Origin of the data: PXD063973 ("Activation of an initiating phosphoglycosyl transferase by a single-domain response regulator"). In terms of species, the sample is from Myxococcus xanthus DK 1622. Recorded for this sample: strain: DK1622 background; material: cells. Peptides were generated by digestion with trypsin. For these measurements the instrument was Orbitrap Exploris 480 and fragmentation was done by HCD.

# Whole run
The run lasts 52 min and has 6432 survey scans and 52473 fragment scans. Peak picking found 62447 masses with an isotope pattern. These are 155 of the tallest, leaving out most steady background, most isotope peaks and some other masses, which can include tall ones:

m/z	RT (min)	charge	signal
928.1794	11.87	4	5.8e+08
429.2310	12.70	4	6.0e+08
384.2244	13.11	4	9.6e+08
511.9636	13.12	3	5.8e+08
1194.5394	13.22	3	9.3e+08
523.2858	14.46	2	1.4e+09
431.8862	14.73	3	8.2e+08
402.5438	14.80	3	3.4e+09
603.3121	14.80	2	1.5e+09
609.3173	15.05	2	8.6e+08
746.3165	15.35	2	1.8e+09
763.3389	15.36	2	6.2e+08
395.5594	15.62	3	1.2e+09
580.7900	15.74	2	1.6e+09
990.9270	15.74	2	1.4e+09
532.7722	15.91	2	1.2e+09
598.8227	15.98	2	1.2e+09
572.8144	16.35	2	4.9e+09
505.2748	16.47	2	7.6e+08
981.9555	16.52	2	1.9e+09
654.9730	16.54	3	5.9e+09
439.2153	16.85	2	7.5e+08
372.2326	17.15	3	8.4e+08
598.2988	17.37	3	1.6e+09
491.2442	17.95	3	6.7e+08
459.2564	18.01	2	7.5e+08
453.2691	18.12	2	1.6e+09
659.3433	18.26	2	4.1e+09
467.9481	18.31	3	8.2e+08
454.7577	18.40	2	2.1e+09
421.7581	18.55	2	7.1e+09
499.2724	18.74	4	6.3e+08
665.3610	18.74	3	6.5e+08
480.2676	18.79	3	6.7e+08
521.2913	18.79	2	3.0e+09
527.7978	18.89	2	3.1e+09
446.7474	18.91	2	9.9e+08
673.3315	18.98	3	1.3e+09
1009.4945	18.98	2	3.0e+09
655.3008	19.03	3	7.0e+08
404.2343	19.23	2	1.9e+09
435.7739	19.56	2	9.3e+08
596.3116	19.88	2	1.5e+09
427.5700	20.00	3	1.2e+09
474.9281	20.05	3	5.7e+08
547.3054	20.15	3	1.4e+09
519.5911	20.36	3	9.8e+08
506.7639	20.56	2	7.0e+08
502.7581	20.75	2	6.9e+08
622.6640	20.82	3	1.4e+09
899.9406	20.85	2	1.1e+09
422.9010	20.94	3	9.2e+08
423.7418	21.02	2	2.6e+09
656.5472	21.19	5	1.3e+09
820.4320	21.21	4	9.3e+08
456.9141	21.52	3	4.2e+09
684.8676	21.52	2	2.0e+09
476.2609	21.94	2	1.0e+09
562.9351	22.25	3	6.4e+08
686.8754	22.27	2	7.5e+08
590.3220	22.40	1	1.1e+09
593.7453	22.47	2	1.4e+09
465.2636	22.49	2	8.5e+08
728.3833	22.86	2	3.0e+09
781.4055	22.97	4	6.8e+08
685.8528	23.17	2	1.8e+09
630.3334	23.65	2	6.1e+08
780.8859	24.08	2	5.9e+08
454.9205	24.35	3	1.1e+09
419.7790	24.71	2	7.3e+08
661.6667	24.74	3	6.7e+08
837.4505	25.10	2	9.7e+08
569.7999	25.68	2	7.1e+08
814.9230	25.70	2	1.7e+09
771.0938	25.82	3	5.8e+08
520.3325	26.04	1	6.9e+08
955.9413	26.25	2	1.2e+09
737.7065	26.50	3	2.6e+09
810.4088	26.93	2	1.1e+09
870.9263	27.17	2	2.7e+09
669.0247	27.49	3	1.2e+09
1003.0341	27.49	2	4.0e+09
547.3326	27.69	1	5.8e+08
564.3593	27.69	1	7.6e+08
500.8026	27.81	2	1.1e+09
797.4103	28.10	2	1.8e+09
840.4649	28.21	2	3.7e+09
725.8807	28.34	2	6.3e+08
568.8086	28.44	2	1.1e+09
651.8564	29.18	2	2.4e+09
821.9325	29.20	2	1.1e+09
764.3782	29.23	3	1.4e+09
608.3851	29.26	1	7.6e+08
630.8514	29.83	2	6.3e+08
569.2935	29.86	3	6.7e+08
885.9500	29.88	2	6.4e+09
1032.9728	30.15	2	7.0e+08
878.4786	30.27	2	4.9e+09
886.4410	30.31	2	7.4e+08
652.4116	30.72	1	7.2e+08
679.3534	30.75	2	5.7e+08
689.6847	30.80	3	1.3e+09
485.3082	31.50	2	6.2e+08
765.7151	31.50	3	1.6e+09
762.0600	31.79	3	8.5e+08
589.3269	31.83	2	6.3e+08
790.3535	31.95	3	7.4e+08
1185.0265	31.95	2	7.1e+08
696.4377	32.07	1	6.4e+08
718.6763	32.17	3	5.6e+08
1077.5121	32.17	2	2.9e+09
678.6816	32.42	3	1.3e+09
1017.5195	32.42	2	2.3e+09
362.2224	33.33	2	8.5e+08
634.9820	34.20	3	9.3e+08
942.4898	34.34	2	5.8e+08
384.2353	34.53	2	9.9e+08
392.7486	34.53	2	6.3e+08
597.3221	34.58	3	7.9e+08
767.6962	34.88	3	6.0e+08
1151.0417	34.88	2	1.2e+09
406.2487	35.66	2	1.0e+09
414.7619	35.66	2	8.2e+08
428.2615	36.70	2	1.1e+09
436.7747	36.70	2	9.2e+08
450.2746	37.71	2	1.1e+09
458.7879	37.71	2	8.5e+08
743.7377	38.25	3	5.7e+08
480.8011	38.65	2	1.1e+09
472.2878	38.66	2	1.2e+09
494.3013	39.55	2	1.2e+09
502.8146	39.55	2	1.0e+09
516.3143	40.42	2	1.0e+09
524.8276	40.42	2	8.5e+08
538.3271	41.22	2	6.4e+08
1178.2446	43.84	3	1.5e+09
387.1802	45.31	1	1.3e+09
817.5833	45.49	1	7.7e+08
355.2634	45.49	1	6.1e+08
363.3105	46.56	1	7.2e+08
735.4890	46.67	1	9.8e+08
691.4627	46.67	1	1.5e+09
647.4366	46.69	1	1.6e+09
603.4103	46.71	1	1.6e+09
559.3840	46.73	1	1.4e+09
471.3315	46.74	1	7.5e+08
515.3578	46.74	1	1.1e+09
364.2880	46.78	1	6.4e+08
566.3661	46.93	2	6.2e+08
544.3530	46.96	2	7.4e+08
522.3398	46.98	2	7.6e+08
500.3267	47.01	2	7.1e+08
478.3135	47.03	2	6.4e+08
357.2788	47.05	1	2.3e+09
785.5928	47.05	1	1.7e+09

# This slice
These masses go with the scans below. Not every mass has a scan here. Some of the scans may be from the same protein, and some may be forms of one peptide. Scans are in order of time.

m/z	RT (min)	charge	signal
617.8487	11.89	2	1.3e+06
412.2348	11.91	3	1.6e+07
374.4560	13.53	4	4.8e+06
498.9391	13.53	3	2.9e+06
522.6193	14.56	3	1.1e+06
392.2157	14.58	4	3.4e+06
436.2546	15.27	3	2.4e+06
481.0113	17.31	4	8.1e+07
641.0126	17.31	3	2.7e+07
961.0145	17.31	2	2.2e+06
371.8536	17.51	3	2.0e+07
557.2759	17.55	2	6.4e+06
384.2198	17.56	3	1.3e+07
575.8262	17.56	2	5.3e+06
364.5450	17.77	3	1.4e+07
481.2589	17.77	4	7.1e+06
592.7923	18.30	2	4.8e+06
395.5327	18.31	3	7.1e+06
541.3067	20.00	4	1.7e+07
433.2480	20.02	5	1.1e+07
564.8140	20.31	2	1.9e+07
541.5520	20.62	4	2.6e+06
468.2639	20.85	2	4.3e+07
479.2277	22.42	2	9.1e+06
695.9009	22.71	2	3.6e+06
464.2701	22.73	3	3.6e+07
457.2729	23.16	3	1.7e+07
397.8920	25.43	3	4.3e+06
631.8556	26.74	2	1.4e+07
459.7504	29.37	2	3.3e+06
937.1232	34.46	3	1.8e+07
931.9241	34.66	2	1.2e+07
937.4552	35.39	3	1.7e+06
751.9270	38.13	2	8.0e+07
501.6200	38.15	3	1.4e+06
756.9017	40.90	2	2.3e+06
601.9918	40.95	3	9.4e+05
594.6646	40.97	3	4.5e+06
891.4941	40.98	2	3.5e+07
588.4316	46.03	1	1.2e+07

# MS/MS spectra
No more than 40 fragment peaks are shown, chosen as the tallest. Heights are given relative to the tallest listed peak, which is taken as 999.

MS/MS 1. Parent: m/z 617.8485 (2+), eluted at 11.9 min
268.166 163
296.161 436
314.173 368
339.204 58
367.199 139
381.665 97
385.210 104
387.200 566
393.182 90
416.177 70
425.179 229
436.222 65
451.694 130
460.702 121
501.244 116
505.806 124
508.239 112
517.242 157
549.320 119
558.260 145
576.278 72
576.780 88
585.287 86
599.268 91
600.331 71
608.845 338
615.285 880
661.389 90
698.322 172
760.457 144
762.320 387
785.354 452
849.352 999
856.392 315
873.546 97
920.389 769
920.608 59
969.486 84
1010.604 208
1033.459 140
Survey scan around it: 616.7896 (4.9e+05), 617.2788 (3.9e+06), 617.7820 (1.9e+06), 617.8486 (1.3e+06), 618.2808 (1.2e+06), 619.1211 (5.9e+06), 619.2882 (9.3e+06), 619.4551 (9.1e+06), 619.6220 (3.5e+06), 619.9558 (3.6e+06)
Best hit: HSHLVLTSAAAK (highly likely)
Labelled peaks:
mz,ion
661.389,y7
760.457,y8 +V
873.546,y9 +L
1010.604,y10 +H
505.806,y10++
549.320,y11++ +S
608.845,precursor-H2O++
Likely also present: EALASM[Oxidation]GGNPDR (2+), giving b3 314.173, b4 385.210, y3 387.200, y4 501.244, y6 615.285, y7 762.320, y8 849.352, y9 920.389

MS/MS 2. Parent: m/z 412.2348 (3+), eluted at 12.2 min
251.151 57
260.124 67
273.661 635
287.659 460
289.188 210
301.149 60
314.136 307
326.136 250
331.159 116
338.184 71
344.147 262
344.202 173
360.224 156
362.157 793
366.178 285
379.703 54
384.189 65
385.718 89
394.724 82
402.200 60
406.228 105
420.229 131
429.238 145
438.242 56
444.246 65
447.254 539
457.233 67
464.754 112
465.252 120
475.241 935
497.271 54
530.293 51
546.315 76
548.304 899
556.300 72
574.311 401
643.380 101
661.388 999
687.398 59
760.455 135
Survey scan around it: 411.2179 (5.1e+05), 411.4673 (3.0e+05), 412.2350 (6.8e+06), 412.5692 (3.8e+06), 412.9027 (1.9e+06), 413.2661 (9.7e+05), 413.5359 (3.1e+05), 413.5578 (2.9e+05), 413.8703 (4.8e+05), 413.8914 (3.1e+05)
Best hit: HSHLVLTSAAAK (almost certain)
Labelled peaks:
mz,ion
289.188,y3 +AAK
360.224,y4 +A
447.254,y5 +S
548.304,y6 +T
661.388,y7 +L
760.455,y8 +V
362.157,b3 +HSH
475.241,b4 +L
574.311,b5 +V
287.659,b5++
687.398,b6 +L
344.202,b6++
394.724,b7++ +T
438.242,b8++ +S
530.293,y6-H2O
643.380,y7-H2O
344.147,b3-H2O
457.233,b4-H2O
556.300,b5-H2O
385.718,b7-H2O++
464.754,b9-H2O++
546.315,a5
406.228,precursor-H2O+++
251.151,int(HL)
260.124,int(TSA)
301.149,int(SAAA)
331.159,int(TSAA)
338.184,int(SHL)
465.252,b9-H2O++ 13C

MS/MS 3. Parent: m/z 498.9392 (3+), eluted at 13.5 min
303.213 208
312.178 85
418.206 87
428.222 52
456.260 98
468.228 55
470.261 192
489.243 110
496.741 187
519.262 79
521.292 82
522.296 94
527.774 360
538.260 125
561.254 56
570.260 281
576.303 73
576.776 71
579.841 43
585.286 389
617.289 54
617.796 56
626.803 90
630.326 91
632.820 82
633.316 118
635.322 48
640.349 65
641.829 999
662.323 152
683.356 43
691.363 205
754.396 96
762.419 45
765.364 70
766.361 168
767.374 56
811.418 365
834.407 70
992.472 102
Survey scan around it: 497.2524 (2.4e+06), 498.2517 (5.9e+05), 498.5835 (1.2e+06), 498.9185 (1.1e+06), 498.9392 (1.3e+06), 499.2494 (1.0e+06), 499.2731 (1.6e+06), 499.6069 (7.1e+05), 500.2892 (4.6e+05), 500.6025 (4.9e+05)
Best hit: LVIDDKGNTNLHR (almost certain)
Labelled peaks:
mz,ion
312.178,y2 +HR
640.349,y5 +TNL
754.396,y6 +N
811.418,y7 +G
470.261,y8++ +K
527.774,y9++ +D
585.286,y10++ +D
641.829,y11++ +I
428.222,y11+++
691.363,y12++ +V
521.292,y4-H2O
519.262,y9-NH3++
576.776,y10-NH3++
632.820,y11-H2O++
633.316,y11-NH3++

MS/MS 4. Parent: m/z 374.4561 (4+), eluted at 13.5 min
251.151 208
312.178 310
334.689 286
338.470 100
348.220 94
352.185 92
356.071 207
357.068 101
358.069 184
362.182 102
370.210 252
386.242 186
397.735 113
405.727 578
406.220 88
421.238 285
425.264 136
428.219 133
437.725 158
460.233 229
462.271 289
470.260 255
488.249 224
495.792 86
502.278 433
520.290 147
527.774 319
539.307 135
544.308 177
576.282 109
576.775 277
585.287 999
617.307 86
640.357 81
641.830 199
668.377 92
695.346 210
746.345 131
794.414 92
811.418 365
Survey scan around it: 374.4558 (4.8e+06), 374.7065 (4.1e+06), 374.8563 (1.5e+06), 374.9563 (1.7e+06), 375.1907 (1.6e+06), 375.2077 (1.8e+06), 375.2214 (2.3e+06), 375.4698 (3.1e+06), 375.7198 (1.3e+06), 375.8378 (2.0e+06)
The same neutral mass as scan 3, at another charge and at about the same time. The peaks in common include scan 3's y2, y5, y7, y8++, y9++, y10++, y11++ and y11+++.
Best hit: LVIDDKGNTNLHR (almost certain)
Labelled peaks:
mz,ion
312.178,y2 +HR
425.264,y3 +L
539.307,y4 +N
640.357,y5 +T
811.418,y7 +GN
470.260,y8++ +K
527.774,y9++ +D
352.185,y9+++
585.287,y10++ +D
641.830,y11++ +I
428.219,y11+++
576.282,y10-H2O++
576.775,y10-NH3++
251.151,int(LH)

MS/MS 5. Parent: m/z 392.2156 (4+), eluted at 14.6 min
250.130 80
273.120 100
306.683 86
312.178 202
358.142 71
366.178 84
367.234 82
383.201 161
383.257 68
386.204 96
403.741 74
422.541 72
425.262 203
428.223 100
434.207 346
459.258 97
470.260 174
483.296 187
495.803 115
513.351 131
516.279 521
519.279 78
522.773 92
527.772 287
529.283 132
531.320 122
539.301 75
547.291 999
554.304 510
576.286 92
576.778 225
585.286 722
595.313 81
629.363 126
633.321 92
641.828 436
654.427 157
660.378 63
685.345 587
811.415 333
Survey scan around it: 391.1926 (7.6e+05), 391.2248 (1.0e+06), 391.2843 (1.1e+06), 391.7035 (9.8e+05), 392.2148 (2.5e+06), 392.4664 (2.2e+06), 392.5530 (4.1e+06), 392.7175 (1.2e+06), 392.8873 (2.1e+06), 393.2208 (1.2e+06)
Compared with scan 3, this peptide measures about 71.04 Da heavier. Shared peaks include that scan's y2, y7, y8++, y9++, y10++, y11++ and y11+++.
Best hit: ALVIDDKGNTNLHR (almost certain)
Labelled peaks:
mz,ion
312.178,y2 +HR
425.262,y3 +L
539.301,y4 +N
811.415,y7 +GNT
470.260,y8++ +K
527.772,y9++ +D
585.286,y10++ +D
641.828,y11++ +I
428.223,y11+++
576.286,y10-H2O++
576.778,y10-NH3++
633.321,y11-NH3++
273.120,int(GNT)

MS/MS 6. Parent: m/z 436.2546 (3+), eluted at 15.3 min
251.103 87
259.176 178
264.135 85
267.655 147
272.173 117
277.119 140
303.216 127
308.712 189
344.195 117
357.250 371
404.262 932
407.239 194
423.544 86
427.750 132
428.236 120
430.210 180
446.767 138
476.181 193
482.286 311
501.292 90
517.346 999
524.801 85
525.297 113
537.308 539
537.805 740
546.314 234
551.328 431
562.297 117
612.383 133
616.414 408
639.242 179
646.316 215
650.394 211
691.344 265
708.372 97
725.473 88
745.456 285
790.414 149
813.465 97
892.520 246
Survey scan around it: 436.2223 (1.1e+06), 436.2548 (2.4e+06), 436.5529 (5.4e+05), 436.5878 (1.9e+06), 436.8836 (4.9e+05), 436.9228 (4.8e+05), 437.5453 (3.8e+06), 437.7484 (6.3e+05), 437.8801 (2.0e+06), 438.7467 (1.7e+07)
Best hit: SKQAFEVLTKR (almost certain)
Labelled peaks:
mz,ion
303.216,y2 +KR
404.262,y3 +T
517.346,y4 +L
259.176,y4++
616.414,y5 +V
308.712,y5++
745.456,y6 +E
892.520,y7 +F
446.767,y7++
482.286,y8++ +A
546.314,y9++ +Q
344.195,b3 +SKQ
562.297,b5 +AF
691.344,b6 +E
790.414,b7 +V
537.308,y9-H2O++
537.805,y9-NH3++
277.119,int(FE)

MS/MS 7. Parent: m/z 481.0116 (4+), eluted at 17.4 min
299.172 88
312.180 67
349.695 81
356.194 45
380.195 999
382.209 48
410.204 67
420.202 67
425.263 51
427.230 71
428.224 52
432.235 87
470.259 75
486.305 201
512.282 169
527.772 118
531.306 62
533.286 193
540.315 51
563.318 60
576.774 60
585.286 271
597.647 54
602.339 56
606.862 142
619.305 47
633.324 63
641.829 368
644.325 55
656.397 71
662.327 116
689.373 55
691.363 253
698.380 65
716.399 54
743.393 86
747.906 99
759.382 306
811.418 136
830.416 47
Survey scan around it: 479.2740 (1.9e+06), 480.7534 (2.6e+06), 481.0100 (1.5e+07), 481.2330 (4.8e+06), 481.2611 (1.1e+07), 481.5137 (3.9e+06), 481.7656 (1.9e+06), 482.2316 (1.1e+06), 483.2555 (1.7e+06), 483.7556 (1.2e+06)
Against scan 5, the neutral mass is about 355.18 Da heavier. Shared peaks include that scan's y2, y3, y7, y8++, y9++, y10++, y11++ and y11+++.
Best hit: LQNALVIDDKGNTNLHR (almost certain)
Labelled peaks:
mz,ion
312.180,y2 +HR
425.263,y3 +L
811.418,y7
470.259,y8++ +K
527.772,y9++ +D
585.286,y10++ +D
641.829,y11++ +I
428.224,y11+++
691.363,y12++ +V
747.906,y13++ +L
356.194,b3 +LQN
427.230,b4 +A
540.315,b5 +L
576.774,y10-NH3++
410.204,b4-NH3
299.172,int(NAL)
Likely also present: LSEKADVPDPTLR (3+), giving y4 486.305, b6 644.325, y6 698.380, b7 743.393

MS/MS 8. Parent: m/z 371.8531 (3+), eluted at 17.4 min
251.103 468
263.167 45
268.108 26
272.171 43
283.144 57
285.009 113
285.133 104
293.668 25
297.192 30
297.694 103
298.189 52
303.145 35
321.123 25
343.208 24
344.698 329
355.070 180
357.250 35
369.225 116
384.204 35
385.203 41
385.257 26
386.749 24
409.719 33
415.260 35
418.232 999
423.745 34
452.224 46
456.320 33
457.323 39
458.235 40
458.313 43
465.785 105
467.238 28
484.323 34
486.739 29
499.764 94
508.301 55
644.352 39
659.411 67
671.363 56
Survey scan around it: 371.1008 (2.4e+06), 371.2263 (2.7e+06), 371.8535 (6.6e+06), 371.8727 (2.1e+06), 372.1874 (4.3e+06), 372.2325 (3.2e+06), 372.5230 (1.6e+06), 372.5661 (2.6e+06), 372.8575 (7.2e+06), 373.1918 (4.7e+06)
Best hit: DYFYRPPR (almost certain)
Labelled peaks:
mz,ion
272.171,y2 +PR
369.225,y3 +P
263.167,y4++ +R
344.698,y5++ +Y
418.232,y6++ +F
499.764,y7++ +Y
508.301,y4-NH3
671.363,y5-NH3
409.719,y6-NH3++
251.103,a2
467.238,int(FYR)

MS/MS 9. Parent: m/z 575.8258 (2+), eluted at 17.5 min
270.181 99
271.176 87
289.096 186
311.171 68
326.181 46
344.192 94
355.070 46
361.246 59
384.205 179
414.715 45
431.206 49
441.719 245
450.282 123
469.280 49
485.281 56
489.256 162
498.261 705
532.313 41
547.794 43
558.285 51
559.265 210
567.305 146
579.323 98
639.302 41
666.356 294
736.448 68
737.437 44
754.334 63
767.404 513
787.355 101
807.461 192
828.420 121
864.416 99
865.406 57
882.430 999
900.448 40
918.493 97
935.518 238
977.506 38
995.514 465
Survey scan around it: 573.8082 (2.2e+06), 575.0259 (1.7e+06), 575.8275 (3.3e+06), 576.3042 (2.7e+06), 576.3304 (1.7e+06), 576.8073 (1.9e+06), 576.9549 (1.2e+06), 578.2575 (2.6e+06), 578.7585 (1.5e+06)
Best hit: SKQAFEVLTK (highly likely)
Labelled peaks:
mz,ion
361.246,y3 +LTK
807.461,y7
935.518,y8 +Q
532.313,y9++ +K
344.192,b3 +SKQ
918.493,y8-NH3
326.181,b3-H2O

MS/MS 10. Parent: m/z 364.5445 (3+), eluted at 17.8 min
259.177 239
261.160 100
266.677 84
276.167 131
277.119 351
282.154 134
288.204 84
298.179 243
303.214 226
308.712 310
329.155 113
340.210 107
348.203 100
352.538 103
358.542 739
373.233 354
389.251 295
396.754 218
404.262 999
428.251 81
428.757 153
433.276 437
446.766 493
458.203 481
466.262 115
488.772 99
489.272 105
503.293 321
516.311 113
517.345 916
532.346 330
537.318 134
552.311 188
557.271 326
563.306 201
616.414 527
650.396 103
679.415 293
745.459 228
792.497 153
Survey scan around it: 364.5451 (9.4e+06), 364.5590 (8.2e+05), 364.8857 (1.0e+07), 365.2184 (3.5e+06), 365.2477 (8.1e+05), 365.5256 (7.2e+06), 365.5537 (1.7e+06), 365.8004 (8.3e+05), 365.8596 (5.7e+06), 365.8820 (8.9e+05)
Against scan 6, the neutral mass is about 215.13 Da lighter. The peaks in common include that scan's y2, y3, y4, y4++, y5, y5++, y6 and y7++.
Best hit: QAFEVLTKR (almost certain)
Labelled peaks:
mz,ion
303.214,y2 +KR
404.262,y3 +T
517.345,y4 +L
259.177,y4++
616.414,y5 +V
308.712,y5++
745.459,y6 +E
373.233,y6++
446.766,y7++ +F
298.179,y7+++
458.203,b4-H2O
557.271,b5-H2O
358.542,precursor-H2O+++
277.119,int(FE)
489.272,int(FEVL)
Likely also present: GGSVLFVGTKK (3+), giving y4 433.276, y5 532.346, y6 679.415, y7 792.497

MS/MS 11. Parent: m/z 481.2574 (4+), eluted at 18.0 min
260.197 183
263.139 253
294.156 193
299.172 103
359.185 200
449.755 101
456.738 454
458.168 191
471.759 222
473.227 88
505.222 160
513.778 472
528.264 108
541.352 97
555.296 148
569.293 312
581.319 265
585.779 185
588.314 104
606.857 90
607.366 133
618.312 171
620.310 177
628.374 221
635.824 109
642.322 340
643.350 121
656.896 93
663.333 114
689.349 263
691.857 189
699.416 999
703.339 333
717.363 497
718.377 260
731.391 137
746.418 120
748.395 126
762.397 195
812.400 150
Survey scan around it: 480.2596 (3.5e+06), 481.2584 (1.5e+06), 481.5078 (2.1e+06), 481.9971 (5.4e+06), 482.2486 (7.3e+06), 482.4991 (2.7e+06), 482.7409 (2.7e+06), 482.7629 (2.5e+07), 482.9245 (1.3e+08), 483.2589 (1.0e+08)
Best hit: LQNALVIDDKGNTN[Deamidated]LHR (about even); alternatively LQNALVIDDKGN[Deamidated]TNLHR (about even)
These differ only in where the modification sits.
Labelled peaks (top candidate):
mz,ion
812.400,y7
528.264,y9++ +DK
585.779,y10++ +D
642.322,y11++ +I
748.395,y13++ +LV
691.857,b13++

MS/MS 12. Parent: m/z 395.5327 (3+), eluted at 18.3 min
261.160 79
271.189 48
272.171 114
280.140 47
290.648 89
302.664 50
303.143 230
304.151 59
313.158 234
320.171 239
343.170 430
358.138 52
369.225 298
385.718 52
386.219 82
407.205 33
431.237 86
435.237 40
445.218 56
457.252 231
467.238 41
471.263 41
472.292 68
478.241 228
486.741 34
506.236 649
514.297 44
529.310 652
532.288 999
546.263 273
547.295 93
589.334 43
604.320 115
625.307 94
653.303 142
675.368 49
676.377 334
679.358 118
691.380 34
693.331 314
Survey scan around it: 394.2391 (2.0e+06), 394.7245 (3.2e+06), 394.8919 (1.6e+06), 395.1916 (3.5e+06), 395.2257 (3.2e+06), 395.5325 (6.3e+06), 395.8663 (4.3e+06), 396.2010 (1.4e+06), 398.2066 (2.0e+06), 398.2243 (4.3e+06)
Best hit: ARDYFYRPP (almost certain)
Labelled peaks:
mz,ion
369.225,y3 +RPP
532.288,y4 +Y
679.358,y5 +F
343.170,b3 +ARD
506.236,b4 +Y
653.303,b5 +F
486.741,b7++ +YR
478.241,a4
625.307,a5
467.238,int(FYR)

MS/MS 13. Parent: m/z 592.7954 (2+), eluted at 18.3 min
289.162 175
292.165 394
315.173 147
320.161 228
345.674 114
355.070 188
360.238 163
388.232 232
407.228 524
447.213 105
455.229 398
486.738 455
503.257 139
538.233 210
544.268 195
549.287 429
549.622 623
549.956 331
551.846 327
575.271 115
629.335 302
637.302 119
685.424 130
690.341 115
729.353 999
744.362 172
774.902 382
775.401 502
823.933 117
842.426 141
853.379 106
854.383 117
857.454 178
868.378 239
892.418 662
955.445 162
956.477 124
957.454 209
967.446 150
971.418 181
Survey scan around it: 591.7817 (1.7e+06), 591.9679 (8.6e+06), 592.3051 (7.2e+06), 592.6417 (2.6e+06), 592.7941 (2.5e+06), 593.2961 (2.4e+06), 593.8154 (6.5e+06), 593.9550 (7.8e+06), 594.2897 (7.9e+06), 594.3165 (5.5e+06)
Best hit: ARDYFYRPP (more likely than not)
Labelled peaks:
mz,ion
842.426,y6
957.454,y7 +D
486.738,b7++
955.445,b7-NH3
315.173,a3

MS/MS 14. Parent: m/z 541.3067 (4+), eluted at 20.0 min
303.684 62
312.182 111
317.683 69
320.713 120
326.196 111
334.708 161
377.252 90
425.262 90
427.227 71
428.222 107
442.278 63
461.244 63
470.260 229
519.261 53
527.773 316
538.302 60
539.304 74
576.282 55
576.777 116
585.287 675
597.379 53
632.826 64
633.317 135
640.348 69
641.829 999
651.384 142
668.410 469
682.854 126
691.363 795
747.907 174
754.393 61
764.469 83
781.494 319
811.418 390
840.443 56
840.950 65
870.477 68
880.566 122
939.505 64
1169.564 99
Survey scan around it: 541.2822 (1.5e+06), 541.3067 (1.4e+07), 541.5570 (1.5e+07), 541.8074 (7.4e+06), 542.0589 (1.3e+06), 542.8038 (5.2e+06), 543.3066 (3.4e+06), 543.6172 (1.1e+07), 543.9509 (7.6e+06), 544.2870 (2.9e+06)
Relative to scan 7, the neutral mass is about 241.18 Da heavier. Shared peaks include scan 7's y7, y8++, y9++, y10++, y11++, y11+++, y12++ and y13++. Shifted by that mass: scan 7's b4 to 668.410 (b6 here), b5 to 781.494 (b7 here).
Best hit: LKLQNALVIDDKGNTNLHR (almost certain)
Labelled peaks:
mz,ion
312.182,y2 +HR
425.262,y3 +L
539.304,y4 +N
640.348,y5 +T
754.393,y6 +N
811.418,y7 +G
939.505,y8 +K
470.260,y8++
527.773,y9++ +D
1169.564,y10 +D
585.287,y10++
641.829,y11++ +I
428.222,y11+++
691.363,y12++ +V
461.244,y12+++
747.907,y13++ +L
840.443,y15++ +NA
668.410,b6
334.708,b6++
781.494,b7 +L
880.566,b8 +V
519.261,y9-NH3++
576.282,y10-H2O++
576.777,y10-NH3++
632.826,y11-H2O++
633.317,y11-NH3++
682.854,y12-NH3++
651.384,b6-NH3
326.196,b6-NH3++
764.469,b7-NH3
427.227,int(LQNA)
840.950,y15++ 13C

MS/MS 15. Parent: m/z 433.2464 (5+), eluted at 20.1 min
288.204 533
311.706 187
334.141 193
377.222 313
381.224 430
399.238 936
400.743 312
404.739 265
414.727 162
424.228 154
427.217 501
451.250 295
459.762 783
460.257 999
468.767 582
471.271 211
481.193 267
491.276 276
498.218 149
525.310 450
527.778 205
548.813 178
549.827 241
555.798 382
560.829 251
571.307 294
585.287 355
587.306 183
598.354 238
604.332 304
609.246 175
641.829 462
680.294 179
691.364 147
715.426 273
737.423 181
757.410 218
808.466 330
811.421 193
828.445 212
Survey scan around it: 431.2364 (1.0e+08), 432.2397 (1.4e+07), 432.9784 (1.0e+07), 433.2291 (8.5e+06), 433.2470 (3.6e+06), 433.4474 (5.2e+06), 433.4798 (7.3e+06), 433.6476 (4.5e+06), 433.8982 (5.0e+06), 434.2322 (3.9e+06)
The same neutral mass as scan 14, at another charge and at about the same time. The peaks in common include that scan's y7, y9++, y10++, y11++ and y12++.
Best hit: LKLQNALVIDDKGNTNLHR (highly likely)
Labelled peaks:
mz,ion
811.421,y7
527.778,y9++ +DK
585.287,y10++ +D
641.829,y11++ +I
691.364,y12++ +V
Likely also present: TSYEQAIQADLKPHK (4+), giving y3 381.224, b4 481.193, b6 680.294, y7 808.466

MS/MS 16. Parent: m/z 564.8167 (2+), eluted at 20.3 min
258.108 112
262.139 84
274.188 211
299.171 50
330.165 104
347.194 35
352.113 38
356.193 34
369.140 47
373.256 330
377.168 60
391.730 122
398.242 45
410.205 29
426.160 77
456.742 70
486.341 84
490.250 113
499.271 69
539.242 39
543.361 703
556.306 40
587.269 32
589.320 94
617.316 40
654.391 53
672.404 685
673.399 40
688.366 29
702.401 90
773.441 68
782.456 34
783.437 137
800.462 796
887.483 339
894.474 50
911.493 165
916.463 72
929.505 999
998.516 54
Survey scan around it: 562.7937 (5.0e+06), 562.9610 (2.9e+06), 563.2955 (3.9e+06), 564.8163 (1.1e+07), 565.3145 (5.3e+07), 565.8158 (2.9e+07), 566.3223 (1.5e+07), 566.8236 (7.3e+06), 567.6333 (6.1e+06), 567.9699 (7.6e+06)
Best hit: LQNALVIDDK (almost certain)
Labelled peaks:
mz,ion
262.139,y2 +DK
377.168,y3 +D
490.250,y4 +I
589.320,y5 +V
702.401,y6 +L
773.441,y7 +A
887.483,y8 +N
356.193,b3 +LQN
998.516,y9-NH3
499.271,y9-H2O++
410.205,b4-NH3
556.306,precursor-NH3++

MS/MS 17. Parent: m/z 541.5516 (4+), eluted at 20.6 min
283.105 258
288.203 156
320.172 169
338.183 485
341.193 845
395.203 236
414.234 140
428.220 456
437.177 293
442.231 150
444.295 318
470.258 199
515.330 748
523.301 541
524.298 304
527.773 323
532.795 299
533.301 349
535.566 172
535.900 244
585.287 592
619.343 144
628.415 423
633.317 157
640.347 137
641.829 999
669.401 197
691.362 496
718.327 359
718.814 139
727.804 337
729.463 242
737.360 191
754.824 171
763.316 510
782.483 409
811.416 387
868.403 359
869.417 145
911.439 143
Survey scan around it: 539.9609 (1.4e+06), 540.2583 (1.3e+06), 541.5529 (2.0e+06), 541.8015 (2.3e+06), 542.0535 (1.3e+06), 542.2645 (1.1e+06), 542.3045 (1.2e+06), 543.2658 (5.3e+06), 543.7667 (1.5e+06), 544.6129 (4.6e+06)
Relative to scan 14, this peptide measures about 0.98 Da heavier. Recurring here: that scan's y5, y7, y8++, y9++, y10++, y11++, y11+++ and y12++. Moved by the same mass: that scan's b6 to 669.401, b7 to 782.483.
Best hit: LKLQN[Deamidated]ALVIDDKGNTNLHR (more likely than not); alternatively LKLQ[Deamidated]NALVIDDKGNTNLHR (less likely)
These differ only in where the modification sits.
Labelled peaks (top candidate):
mz,ion
640.347,y5
811.416,y7 +GN
470.258,y8++ +K
527.773,y9++ +D
585.287,y10++ +D
641.829,y11++ +I
428.220,y11+++
691.362,y12++ +V
669.401,b6
782.483,b7 +L
737.360,y6-NH3
633.317,y11-NH3++

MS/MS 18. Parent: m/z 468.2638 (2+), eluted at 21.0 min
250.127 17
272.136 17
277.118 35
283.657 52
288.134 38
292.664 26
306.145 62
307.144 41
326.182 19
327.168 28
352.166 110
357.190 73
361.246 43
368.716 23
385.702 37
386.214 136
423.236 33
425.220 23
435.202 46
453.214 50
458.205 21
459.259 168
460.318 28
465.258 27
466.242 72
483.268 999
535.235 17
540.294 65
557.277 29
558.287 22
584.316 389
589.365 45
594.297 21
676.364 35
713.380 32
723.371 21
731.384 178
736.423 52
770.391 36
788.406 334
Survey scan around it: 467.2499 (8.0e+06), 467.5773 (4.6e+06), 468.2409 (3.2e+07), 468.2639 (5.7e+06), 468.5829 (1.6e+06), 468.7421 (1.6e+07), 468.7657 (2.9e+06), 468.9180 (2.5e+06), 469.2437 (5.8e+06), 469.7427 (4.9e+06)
Against scan 10, the neutral mass is about 156.10 Da lighter. Shifted by that mass, divided by the ion's charge: that scan's y4 to 361.246 (y3 here), y5 to 460.318 (y4 here), y6 to 589.365 (y5 here), y7++ to 368.716 (y6++ here).
Best hit: QAFEVLTK (highly likely)
Labelled peaks:
mz,ion
361.246,y3 +LTK
460.318,y4 +V
589.365,y5 +E
736.423,y6 +F
368.716,y6++
458.205,b4-H2O
557.277,b5-H2O
459.259,precursor-H2O++
Likely also present: FGFTPPNR (2+), giving b3 352.166, y3 386.214, b4 453.214, y4 483.268, y5 584.316, y6 731.384, y7 788.406

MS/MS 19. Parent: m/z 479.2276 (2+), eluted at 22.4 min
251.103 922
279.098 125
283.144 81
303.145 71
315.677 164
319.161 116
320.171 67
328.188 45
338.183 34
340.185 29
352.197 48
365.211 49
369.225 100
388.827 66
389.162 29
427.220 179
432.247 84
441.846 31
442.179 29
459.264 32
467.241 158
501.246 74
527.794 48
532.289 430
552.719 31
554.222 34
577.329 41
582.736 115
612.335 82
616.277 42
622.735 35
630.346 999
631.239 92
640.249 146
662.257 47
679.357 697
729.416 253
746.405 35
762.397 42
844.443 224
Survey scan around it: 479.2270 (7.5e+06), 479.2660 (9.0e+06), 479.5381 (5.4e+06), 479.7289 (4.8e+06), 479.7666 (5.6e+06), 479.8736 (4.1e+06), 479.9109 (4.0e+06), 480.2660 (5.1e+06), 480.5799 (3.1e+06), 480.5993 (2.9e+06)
Compared with scan 12, the neutral mass is about 227.14 Da lighter. Recurring here: that scan's y3, y4 and y5. Shifted by that mass: that scan's b4 to 279.098 (b2 here).
Best hit: DYFYRPP (highly likely)
Labelled peaks:
mz,ion
369.225,y3 +RPP
532.289,y4 +Y
679.357,y5 +F
340.185,y5++
279.098,b2 +DY
352.197,y3-NH3
251.103,a2
467.241,int(FYR)

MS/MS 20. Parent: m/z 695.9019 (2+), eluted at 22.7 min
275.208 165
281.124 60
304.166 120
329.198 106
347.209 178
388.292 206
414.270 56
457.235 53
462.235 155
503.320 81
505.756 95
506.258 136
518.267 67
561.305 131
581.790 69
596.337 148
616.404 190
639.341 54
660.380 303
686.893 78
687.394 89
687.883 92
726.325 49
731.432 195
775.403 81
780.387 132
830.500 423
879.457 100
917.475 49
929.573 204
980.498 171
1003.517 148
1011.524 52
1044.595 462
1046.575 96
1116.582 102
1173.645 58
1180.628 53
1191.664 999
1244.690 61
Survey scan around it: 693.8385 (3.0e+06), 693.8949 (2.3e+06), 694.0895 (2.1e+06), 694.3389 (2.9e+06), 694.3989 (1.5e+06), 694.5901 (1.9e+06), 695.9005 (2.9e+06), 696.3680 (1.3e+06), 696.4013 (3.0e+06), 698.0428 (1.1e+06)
Best hit: AKFDVVDLDLKK (almost certain)
Labelled peaks:
mz,ion
275.208,y2 +KK
388.292,y3 +L
503.320,y4 +D
616.404,y5 +L
731.432,y6 +D
830.500,y7 +V
929.573,y8 +V
1044.595,y9 +D
1191.664,y10 +F
596.337,y10++
347.209,b3 +AKF
462.235,b4 +D
561.305,b5 +V
775.403,b7 +VD
1003.517,b9 +LD
1244.690,b11 +LK
1173.645,y10-H2O
329.198,b3-H2O
686.893,precursor-H2O++
687.394,precursor-NH3++

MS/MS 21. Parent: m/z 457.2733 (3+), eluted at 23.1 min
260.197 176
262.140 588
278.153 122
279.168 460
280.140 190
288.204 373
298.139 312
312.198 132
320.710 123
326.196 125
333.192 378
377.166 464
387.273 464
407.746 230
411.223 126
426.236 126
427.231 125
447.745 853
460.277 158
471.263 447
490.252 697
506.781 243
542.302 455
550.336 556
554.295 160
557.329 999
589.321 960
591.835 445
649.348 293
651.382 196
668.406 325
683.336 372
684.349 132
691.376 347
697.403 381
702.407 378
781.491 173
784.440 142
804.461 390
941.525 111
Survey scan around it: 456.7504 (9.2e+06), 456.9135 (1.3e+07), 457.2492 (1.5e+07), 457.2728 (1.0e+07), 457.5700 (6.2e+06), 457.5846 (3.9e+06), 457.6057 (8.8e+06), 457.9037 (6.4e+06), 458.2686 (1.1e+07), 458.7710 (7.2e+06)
Compared with scan 16, this peptide measures about 241.18 Da heavier. The peaks in common include that scan's y2, y3, y4, y5 and y6.
Best hit: LKLQNALVIDDK (highly likely)
Labelled peaks:
mz,ion
262.140,y2 +DK
377.166,y3 +D
490.252,y4 +I
589.321,y5 +V
702.407,y6 +L
668.406,b6
781.491,b7 +L
651.382,b6-NH3
326.196,b6-NH3++
427.231,int(LQNA)
Likely also present: SPQLAGEMPAELK (3+), giving y2 260.197, b4 426.236, y4 460.277, b6 554.295, y5 557.329, b7 683.336

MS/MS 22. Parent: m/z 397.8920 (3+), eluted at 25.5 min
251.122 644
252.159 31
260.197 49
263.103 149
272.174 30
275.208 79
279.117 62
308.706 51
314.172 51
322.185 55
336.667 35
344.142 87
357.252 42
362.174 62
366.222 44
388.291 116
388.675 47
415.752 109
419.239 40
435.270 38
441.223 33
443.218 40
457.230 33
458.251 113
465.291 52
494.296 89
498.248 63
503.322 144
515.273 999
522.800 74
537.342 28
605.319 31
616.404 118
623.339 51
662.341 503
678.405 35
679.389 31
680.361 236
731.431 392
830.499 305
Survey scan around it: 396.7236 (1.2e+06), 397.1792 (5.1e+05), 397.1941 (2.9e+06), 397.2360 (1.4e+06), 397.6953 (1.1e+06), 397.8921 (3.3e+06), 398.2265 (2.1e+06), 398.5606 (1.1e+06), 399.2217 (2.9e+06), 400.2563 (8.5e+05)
Compared with scan 20, this peptide measures about 199.14 Da lighter. Recurring here: that scan's y2, y3, y4, y5, y6 and y7. Shifted by that mass: scan 20's b4 to 263.103 (b2 here), b5 to 362.174 (b3 here).
Best hit: FDVVDLDLKK (almost certain)
Labelled peaks:
mz,ion
275.208,y2 +KK
388.291,y3 +L
503.322,y4 +D
252.159,y4++
616.404,y5 +L
308.706,y5++
731.431,y6 +D
366.222,y6++
830.499,y7 +V
415.752,y7++
465.291,y8++ +V
522.800,y9++ +D
263.103,b2 +FD
362.174,b3 +V
314.172,int(DVV)
457.230,int(DLDL)

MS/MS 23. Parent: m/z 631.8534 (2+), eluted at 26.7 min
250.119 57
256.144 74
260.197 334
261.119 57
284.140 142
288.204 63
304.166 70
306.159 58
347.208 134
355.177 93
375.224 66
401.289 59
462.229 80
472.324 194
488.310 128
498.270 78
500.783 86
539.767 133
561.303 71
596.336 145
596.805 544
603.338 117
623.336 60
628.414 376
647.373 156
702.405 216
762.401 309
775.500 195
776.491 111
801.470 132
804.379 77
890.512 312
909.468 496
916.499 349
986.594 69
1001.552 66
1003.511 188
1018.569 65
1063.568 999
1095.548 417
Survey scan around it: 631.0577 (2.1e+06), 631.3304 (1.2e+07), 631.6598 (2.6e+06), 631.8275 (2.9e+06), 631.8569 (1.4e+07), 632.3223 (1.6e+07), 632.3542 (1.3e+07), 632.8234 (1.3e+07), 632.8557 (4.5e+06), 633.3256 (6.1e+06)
Relative to scan 20, this peptide measures about 128.10 Da lighter. Recurring here: that scan's b3, b5 and b9. Moved by the same mass: that scan's y3 to 260.197 (y2 here), y4 to 375.224 (y3 here), y5 to 488.310 (y4 here), y6 to 603.338 (y5 here), y7 to 702.405 (y6 here).
Best hit: AKFDVVDLDLK (almost certain)
Labelled peaks:
mz,ion
260.197,y2 +LK
375.224,y3 +D
488.310,y4 +L
603.338,y5 +D
702.405,y6 +V
801.470,y7 +V
916.499,y8 +D
1063.568,y9 +F
596.336,y10++ +K
347.208,b3 +AKF
561.303,b5 +DV
1003.511,b9
623.336,precursor-NH3++
Likely also present: APWFDGGATLTK (2+), giving b3 355.177, y7 647.373, y8 762.401, y9 909.468, y10 1095.548

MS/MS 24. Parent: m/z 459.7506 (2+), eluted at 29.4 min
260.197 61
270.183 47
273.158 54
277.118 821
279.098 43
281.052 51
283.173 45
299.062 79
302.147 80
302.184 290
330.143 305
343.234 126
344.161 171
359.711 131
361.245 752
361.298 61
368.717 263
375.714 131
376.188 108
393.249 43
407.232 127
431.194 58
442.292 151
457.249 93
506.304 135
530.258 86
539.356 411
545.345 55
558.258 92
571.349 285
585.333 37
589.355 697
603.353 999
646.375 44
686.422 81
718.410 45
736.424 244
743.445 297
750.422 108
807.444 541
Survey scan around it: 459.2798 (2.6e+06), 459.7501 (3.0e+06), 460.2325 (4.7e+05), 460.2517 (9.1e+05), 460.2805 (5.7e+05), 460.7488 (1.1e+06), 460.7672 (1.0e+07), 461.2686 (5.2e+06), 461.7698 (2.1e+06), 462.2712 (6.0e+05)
Compared with scan 18, the neutral mass is about 17.03 Da lighter. Recurring here: scan 18's y3, y5, y6 and y6++.
Best hit: [Gln->pyro-Glu]-QAFEVLTK (highly likely)
Labelled peaks:
mz,ion
361.245,y3 +LTK
589.355,y5 +EV
736.424,y6 +F
368.717,y6++
330.143,b3 +[Gln->pyro-Glu]-QAF
558.258,b5 +EV
343.234,y3-H2O
571.349,y5-H2O
718.410,y6-H2O
359.711,y6-H2O++
302.147,a3
530.258,a5
376.188,int(FEV)

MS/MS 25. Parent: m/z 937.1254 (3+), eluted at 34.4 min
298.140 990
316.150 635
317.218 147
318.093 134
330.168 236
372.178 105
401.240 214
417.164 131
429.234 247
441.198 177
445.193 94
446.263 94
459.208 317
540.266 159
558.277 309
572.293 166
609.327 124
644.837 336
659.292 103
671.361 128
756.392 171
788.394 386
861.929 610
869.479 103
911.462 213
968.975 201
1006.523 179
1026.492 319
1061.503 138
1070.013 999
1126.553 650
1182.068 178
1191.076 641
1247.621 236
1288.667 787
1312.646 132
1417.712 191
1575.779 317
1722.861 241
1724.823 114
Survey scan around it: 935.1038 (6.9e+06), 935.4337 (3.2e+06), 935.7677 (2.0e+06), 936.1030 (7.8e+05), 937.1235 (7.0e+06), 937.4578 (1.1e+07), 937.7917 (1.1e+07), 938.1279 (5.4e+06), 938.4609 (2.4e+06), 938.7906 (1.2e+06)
Best hit: VSEIELSDDVFGTEPNAHLFYEVAK (almost certain)
Labelled peaks:
mz,ion
317.218,y3 +VAK
446.263,y4 +E
609.327,y5 +Y
756.392,y6 +F
869.479,y7 +L
1288.667,y11
644.837,y11++
1417.712,y12 +E
1575.779,y14 +GT
788.394,y14++
1722.861,y15 +F
861.929,y15++
911.462,y16++ +V
968.975,y17++ +D
1026.492,y18++ +D
1070.013,y19++ +S
1126.553,y20++ +L
1191.076,y21++ +E
1247.621,y22++ +I
316.150,b3 +VSE
429.234,b4 +I
558.277,b5 +E
671.361,b6 +L
1182.068,y21-H2O++
298.140,b3-H2O
540.266,b5-H2O
401.240,a4
318.093,int(SDD)
330.168,int(SEI)
372.178,int(EIE)
417.164,int(SDDV)
445.193,int(ELSD)
459.208,int(SEIE)

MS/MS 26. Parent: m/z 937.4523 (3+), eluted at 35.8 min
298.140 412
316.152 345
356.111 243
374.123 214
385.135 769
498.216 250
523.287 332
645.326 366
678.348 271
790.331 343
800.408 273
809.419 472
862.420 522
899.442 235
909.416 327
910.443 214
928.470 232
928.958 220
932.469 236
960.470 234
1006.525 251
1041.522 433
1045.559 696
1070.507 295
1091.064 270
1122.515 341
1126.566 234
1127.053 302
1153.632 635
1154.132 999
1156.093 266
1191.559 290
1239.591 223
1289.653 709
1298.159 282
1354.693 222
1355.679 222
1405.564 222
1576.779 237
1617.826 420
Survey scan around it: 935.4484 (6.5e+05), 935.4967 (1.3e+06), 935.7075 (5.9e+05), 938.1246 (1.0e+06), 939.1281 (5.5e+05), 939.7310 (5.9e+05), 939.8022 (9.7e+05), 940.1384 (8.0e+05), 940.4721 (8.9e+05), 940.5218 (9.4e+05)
Compared with scan 25, the neutral mass is about 0.98 Da heavier. Shared peaks include that scan's b3. Shifted by that mass, divided by the ion's charge: scan 25's y11 to 1289.653, y11++ to 645.326, y14 to 1576.779, y15++ to 862.420, y19++ to 1070.507.
Best hit: VSEIELSDDVFGTEPN[Deamidated]AHLFYEVAK (highly likely)
Labelled peaks:
mz,ion
1006.525,y8
1289.653,y11 +PN[Deamidated]A
645.326,y11++
1576.779,y14 +GTE
862.420,y15++ +F
1070.507,y19++
1127.053,y20++ +L
1191.559,y21++ +E
316.152,b3 +VSE
960.470,y17-H2O++
1239.591,y22-NH3++
298.140,b3-H2O

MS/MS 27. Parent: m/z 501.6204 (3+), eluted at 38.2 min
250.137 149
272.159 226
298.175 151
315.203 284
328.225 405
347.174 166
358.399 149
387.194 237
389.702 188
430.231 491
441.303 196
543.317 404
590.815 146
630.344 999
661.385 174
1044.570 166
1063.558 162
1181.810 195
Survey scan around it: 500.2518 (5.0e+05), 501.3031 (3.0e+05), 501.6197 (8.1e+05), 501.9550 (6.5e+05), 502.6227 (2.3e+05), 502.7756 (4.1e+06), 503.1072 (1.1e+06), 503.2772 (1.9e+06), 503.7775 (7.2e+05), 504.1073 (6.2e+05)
Best hit: TLIILDGFSLDAPK (highly likely)
Labelled peaks:
mz,ion
315.203,y3 +APK
430.231,y4 +D
543.317,y5 +L
272.159,y5++
630.344,y6 +S
328.225,b3 +TLI
441.303,b4 +I
298.175,y3-NH3

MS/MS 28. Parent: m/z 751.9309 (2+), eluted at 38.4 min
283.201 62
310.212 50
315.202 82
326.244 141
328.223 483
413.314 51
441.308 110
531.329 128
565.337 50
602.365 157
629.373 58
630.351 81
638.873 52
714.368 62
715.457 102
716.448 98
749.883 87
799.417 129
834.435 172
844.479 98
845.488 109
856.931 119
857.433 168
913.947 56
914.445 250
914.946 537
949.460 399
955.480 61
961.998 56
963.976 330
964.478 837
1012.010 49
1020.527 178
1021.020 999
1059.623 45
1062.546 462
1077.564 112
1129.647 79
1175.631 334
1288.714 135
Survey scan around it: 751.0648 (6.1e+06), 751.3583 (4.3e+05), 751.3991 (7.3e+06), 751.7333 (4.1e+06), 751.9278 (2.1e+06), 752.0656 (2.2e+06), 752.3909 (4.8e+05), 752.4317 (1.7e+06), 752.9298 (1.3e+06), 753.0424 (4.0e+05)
The same neutral mass as scan 27, at another charge and at about the same time. Shared peaks include that scan's b3, b4, y3 and y6.
Best hit: TLIILDGFSLDAPK (highly likely)
Labelled peaks:
mz,ion
315.202,y3 +APK
630.351,y6 +SLD
834.435,y8 +GF
949.460,y9 +D
1062.546,y10 +L
1175.631,y11 +I
1288.714,y12 +I
328.223,b3 +TLI
441.308,b4 +I
310.212,b3-H2O
413.314,a4

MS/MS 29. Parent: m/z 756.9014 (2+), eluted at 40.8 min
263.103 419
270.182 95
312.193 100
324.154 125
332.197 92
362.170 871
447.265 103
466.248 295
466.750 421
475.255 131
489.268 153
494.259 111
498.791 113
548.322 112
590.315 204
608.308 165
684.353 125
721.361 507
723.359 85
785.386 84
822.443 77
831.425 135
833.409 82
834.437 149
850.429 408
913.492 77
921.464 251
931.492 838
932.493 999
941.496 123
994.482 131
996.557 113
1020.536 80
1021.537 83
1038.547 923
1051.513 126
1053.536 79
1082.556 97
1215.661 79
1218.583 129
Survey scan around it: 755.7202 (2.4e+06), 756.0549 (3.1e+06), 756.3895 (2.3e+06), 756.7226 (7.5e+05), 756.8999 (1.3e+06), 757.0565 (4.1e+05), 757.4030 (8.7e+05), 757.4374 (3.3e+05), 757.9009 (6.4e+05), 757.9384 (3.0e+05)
Best hit: FDVLPPEGLNLEAV (highly likely)
Labelled peaks:
mz,ion
941.496,y9
1038.547,y10 +P
263.103,b2 +FD
362.170,b3 +V
475.255,b4 +L
1082.556,b10
1020.536,y10-H2O
324.154,int(PPE)
494.259,int(PPEGL)
608.308,int(PPEGLN)
1021.537,y10-H2O 13C

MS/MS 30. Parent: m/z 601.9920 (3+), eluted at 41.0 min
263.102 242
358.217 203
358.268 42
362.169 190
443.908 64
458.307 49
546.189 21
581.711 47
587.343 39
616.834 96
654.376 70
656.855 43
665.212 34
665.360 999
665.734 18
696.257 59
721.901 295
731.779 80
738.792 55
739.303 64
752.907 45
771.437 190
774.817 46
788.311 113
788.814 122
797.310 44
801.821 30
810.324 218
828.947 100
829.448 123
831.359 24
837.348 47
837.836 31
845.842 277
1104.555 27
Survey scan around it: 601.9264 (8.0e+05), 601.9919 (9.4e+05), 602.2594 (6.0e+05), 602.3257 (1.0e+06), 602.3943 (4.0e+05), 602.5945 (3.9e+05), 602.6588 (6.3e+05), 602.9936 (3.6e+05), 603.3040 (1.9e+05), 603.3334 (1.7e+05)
Best hit: FDVLPPEGLNLEAVLR and a sodium ion in place of a proton (+21.982 Da), position not fixed by the fragments (highly likely)
Labelled peaks:
mz,ion
458.307,y4
616.834,y11++
665.360,y12++ +P
721.901,y13++ +L
771.437,y14++ +V
828.947,y15++ +D
263.102,b2 +FD
362.169,b3 +V
829.448,y15++ 13C

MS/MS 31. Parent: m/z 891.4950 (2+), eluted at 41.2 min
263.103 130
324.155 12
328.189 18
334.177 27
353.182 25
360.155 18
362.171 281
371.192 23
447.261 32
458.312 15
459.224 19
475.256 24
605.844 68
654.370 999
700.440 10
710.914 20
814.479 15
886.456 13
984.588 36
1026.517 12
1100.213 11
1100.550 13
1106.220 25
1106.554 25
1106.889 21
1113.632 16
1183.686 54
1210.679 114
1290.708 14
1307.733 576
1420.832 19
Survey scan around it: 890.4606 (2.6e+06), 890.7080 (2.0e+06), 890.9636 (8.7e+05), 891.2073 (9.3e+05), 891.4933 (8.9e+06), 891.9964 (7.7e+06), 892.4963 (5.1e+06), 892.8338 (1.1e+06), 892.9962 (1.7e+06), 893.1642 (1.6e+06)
Relative to scan 30, this peptide measures about 21.98 Da lighter. The peaks in common include scan 30's b2, b3 and y4. Shifted by that mass, divided by the ion's charge: that scan's y11++ to 605.844, y12++ to 654.370, y13++ to 710.914.
Best hit: FDVLPPEGLNLEAVLR (almost certain)
Labelled peaks:
mz,ion
458.312,y4
700.440,y6 +LE
814.479,y7 +N
984.588,y9 +GL
1113.632,y10 +E
1210.679,y11 +P
605.844,y11++
1307.733,y12 +P
654.370,y12++
710.914,y13++ +L
263.103,b2 +FD
362.171,b3 +V
475.256,b4 +L
1290.708,y12-NH3
334.177,a3
447.261,a4
324.155,int(PPE)
328.189,int(DVL)

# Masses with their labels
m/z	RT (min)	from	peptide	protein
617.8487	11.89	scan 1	HSHLVLTSAAAK	rplD
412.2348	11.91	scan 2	HSHLVLTSAAAK	rplD
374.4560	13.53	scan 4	LVIDDKGNTNLHR	rplD
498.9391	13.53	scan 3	LVIDDKGNTNLHR	rplD
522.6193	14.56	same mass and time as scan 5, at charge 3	ALVIDDKGNTNLHR	rplD
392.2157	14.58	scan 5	ALVIDDKGNTNLHR	rplD
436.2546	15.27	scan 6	SKQAFEVLTKR	rplD
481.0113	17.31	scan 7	LQNALVIDDKGNTNLHR	rplD
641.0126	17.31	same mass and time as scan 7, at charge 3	LQNALVIDDKGNTNLHR	rplD
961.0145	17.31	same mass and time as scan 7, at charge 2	LQNALVIDDKGNTNLHR	rplD
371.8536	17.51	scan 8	DYFYRPPR	rplD
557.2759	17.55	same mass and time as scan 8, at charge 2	DYFYRPPR	rplD
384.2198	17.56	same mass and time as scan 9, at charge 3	SKQAFEVLTK	rplD
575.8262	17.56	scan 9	SKQAFEVLTK	rplD
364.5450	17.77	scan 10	QAFEVLTKR	rplD
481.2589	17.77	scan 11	LQNALVIDDKGNTN[Deamidated]LHR (site uncertain)	rplD
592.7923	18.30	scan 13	ARDYFYRPP (uncertain)	rplD, if the peptide is right
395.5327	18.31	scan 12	ARDYFYRPP	rplD
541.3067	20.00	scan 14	LKLQNALVIDDKGNTNLHR	rplD
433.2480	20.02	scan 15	LKLQNALVIDDKGNTNLHR	rplD
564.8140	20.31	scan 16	LQNALVIDDK	rplD
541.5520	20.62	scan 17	LKLQN[Deamidated]ALVIDDKGNTNLHR (site uncertain)	rplD
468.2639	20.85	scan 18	QAFEVLTK	rplD
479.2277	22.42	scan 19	DYFYRPP	rplD
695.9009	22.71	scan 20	AKFDVVDLDLKK	rplD
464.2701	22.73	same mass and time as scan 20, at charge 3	AKFDVVDLDLKK	rplD
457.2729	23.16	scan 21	LKLQNALVIDDK	rplD
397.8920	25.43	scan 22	FDVVDLDLKK	rplD
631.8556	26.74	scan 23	AKFDVVDLDLK	rplD
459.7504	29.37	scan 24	[Gln->pyro-Glu]-QAFEVLTK	rplD
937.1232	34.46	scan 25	VSEIELSDDVFGTEPNAHLFYEVAK	rplD
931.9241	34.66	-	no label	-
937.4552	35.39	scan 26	VSEIELSDDVFGTEPN[Deamidated]AHLFYEVAK	rplD
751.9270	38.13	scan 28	TLIILDGFSLDAPK	rplD
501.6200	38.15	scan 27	TLIILDGFSLDAPK	rplD
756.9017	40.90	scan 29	FDVLPPEGLNLEAV	rplD
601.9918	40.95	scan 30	FDVLPPEGLNLEAVLR with a sodium ion in place of a proton (+21.982 Da); the site is not settled	rplD
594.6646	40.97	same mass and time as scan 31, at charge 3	FDVLPPEGLNLEAVLR	rplD
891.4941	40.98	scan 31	FDVLPPEGLNLEAVLR	rplD
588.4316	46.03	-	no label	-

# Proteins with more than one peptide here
- Scans 1, 2, 3, 4, 5, 6, 7, 8, 9, 10, 11, 12, 14, 15, 16, 17, 18, 19, 20, 21, 22, 23, 24, 25, 26, 27, 28, 29, 30 and 31: 21 peptides of Large ribosomal subunit protein uL4 (rplD, Q1D774). These scans cover residues 2-38, 94-103, 122-165 and 173-200 of its 207 residues. Scan 13 may belong here too.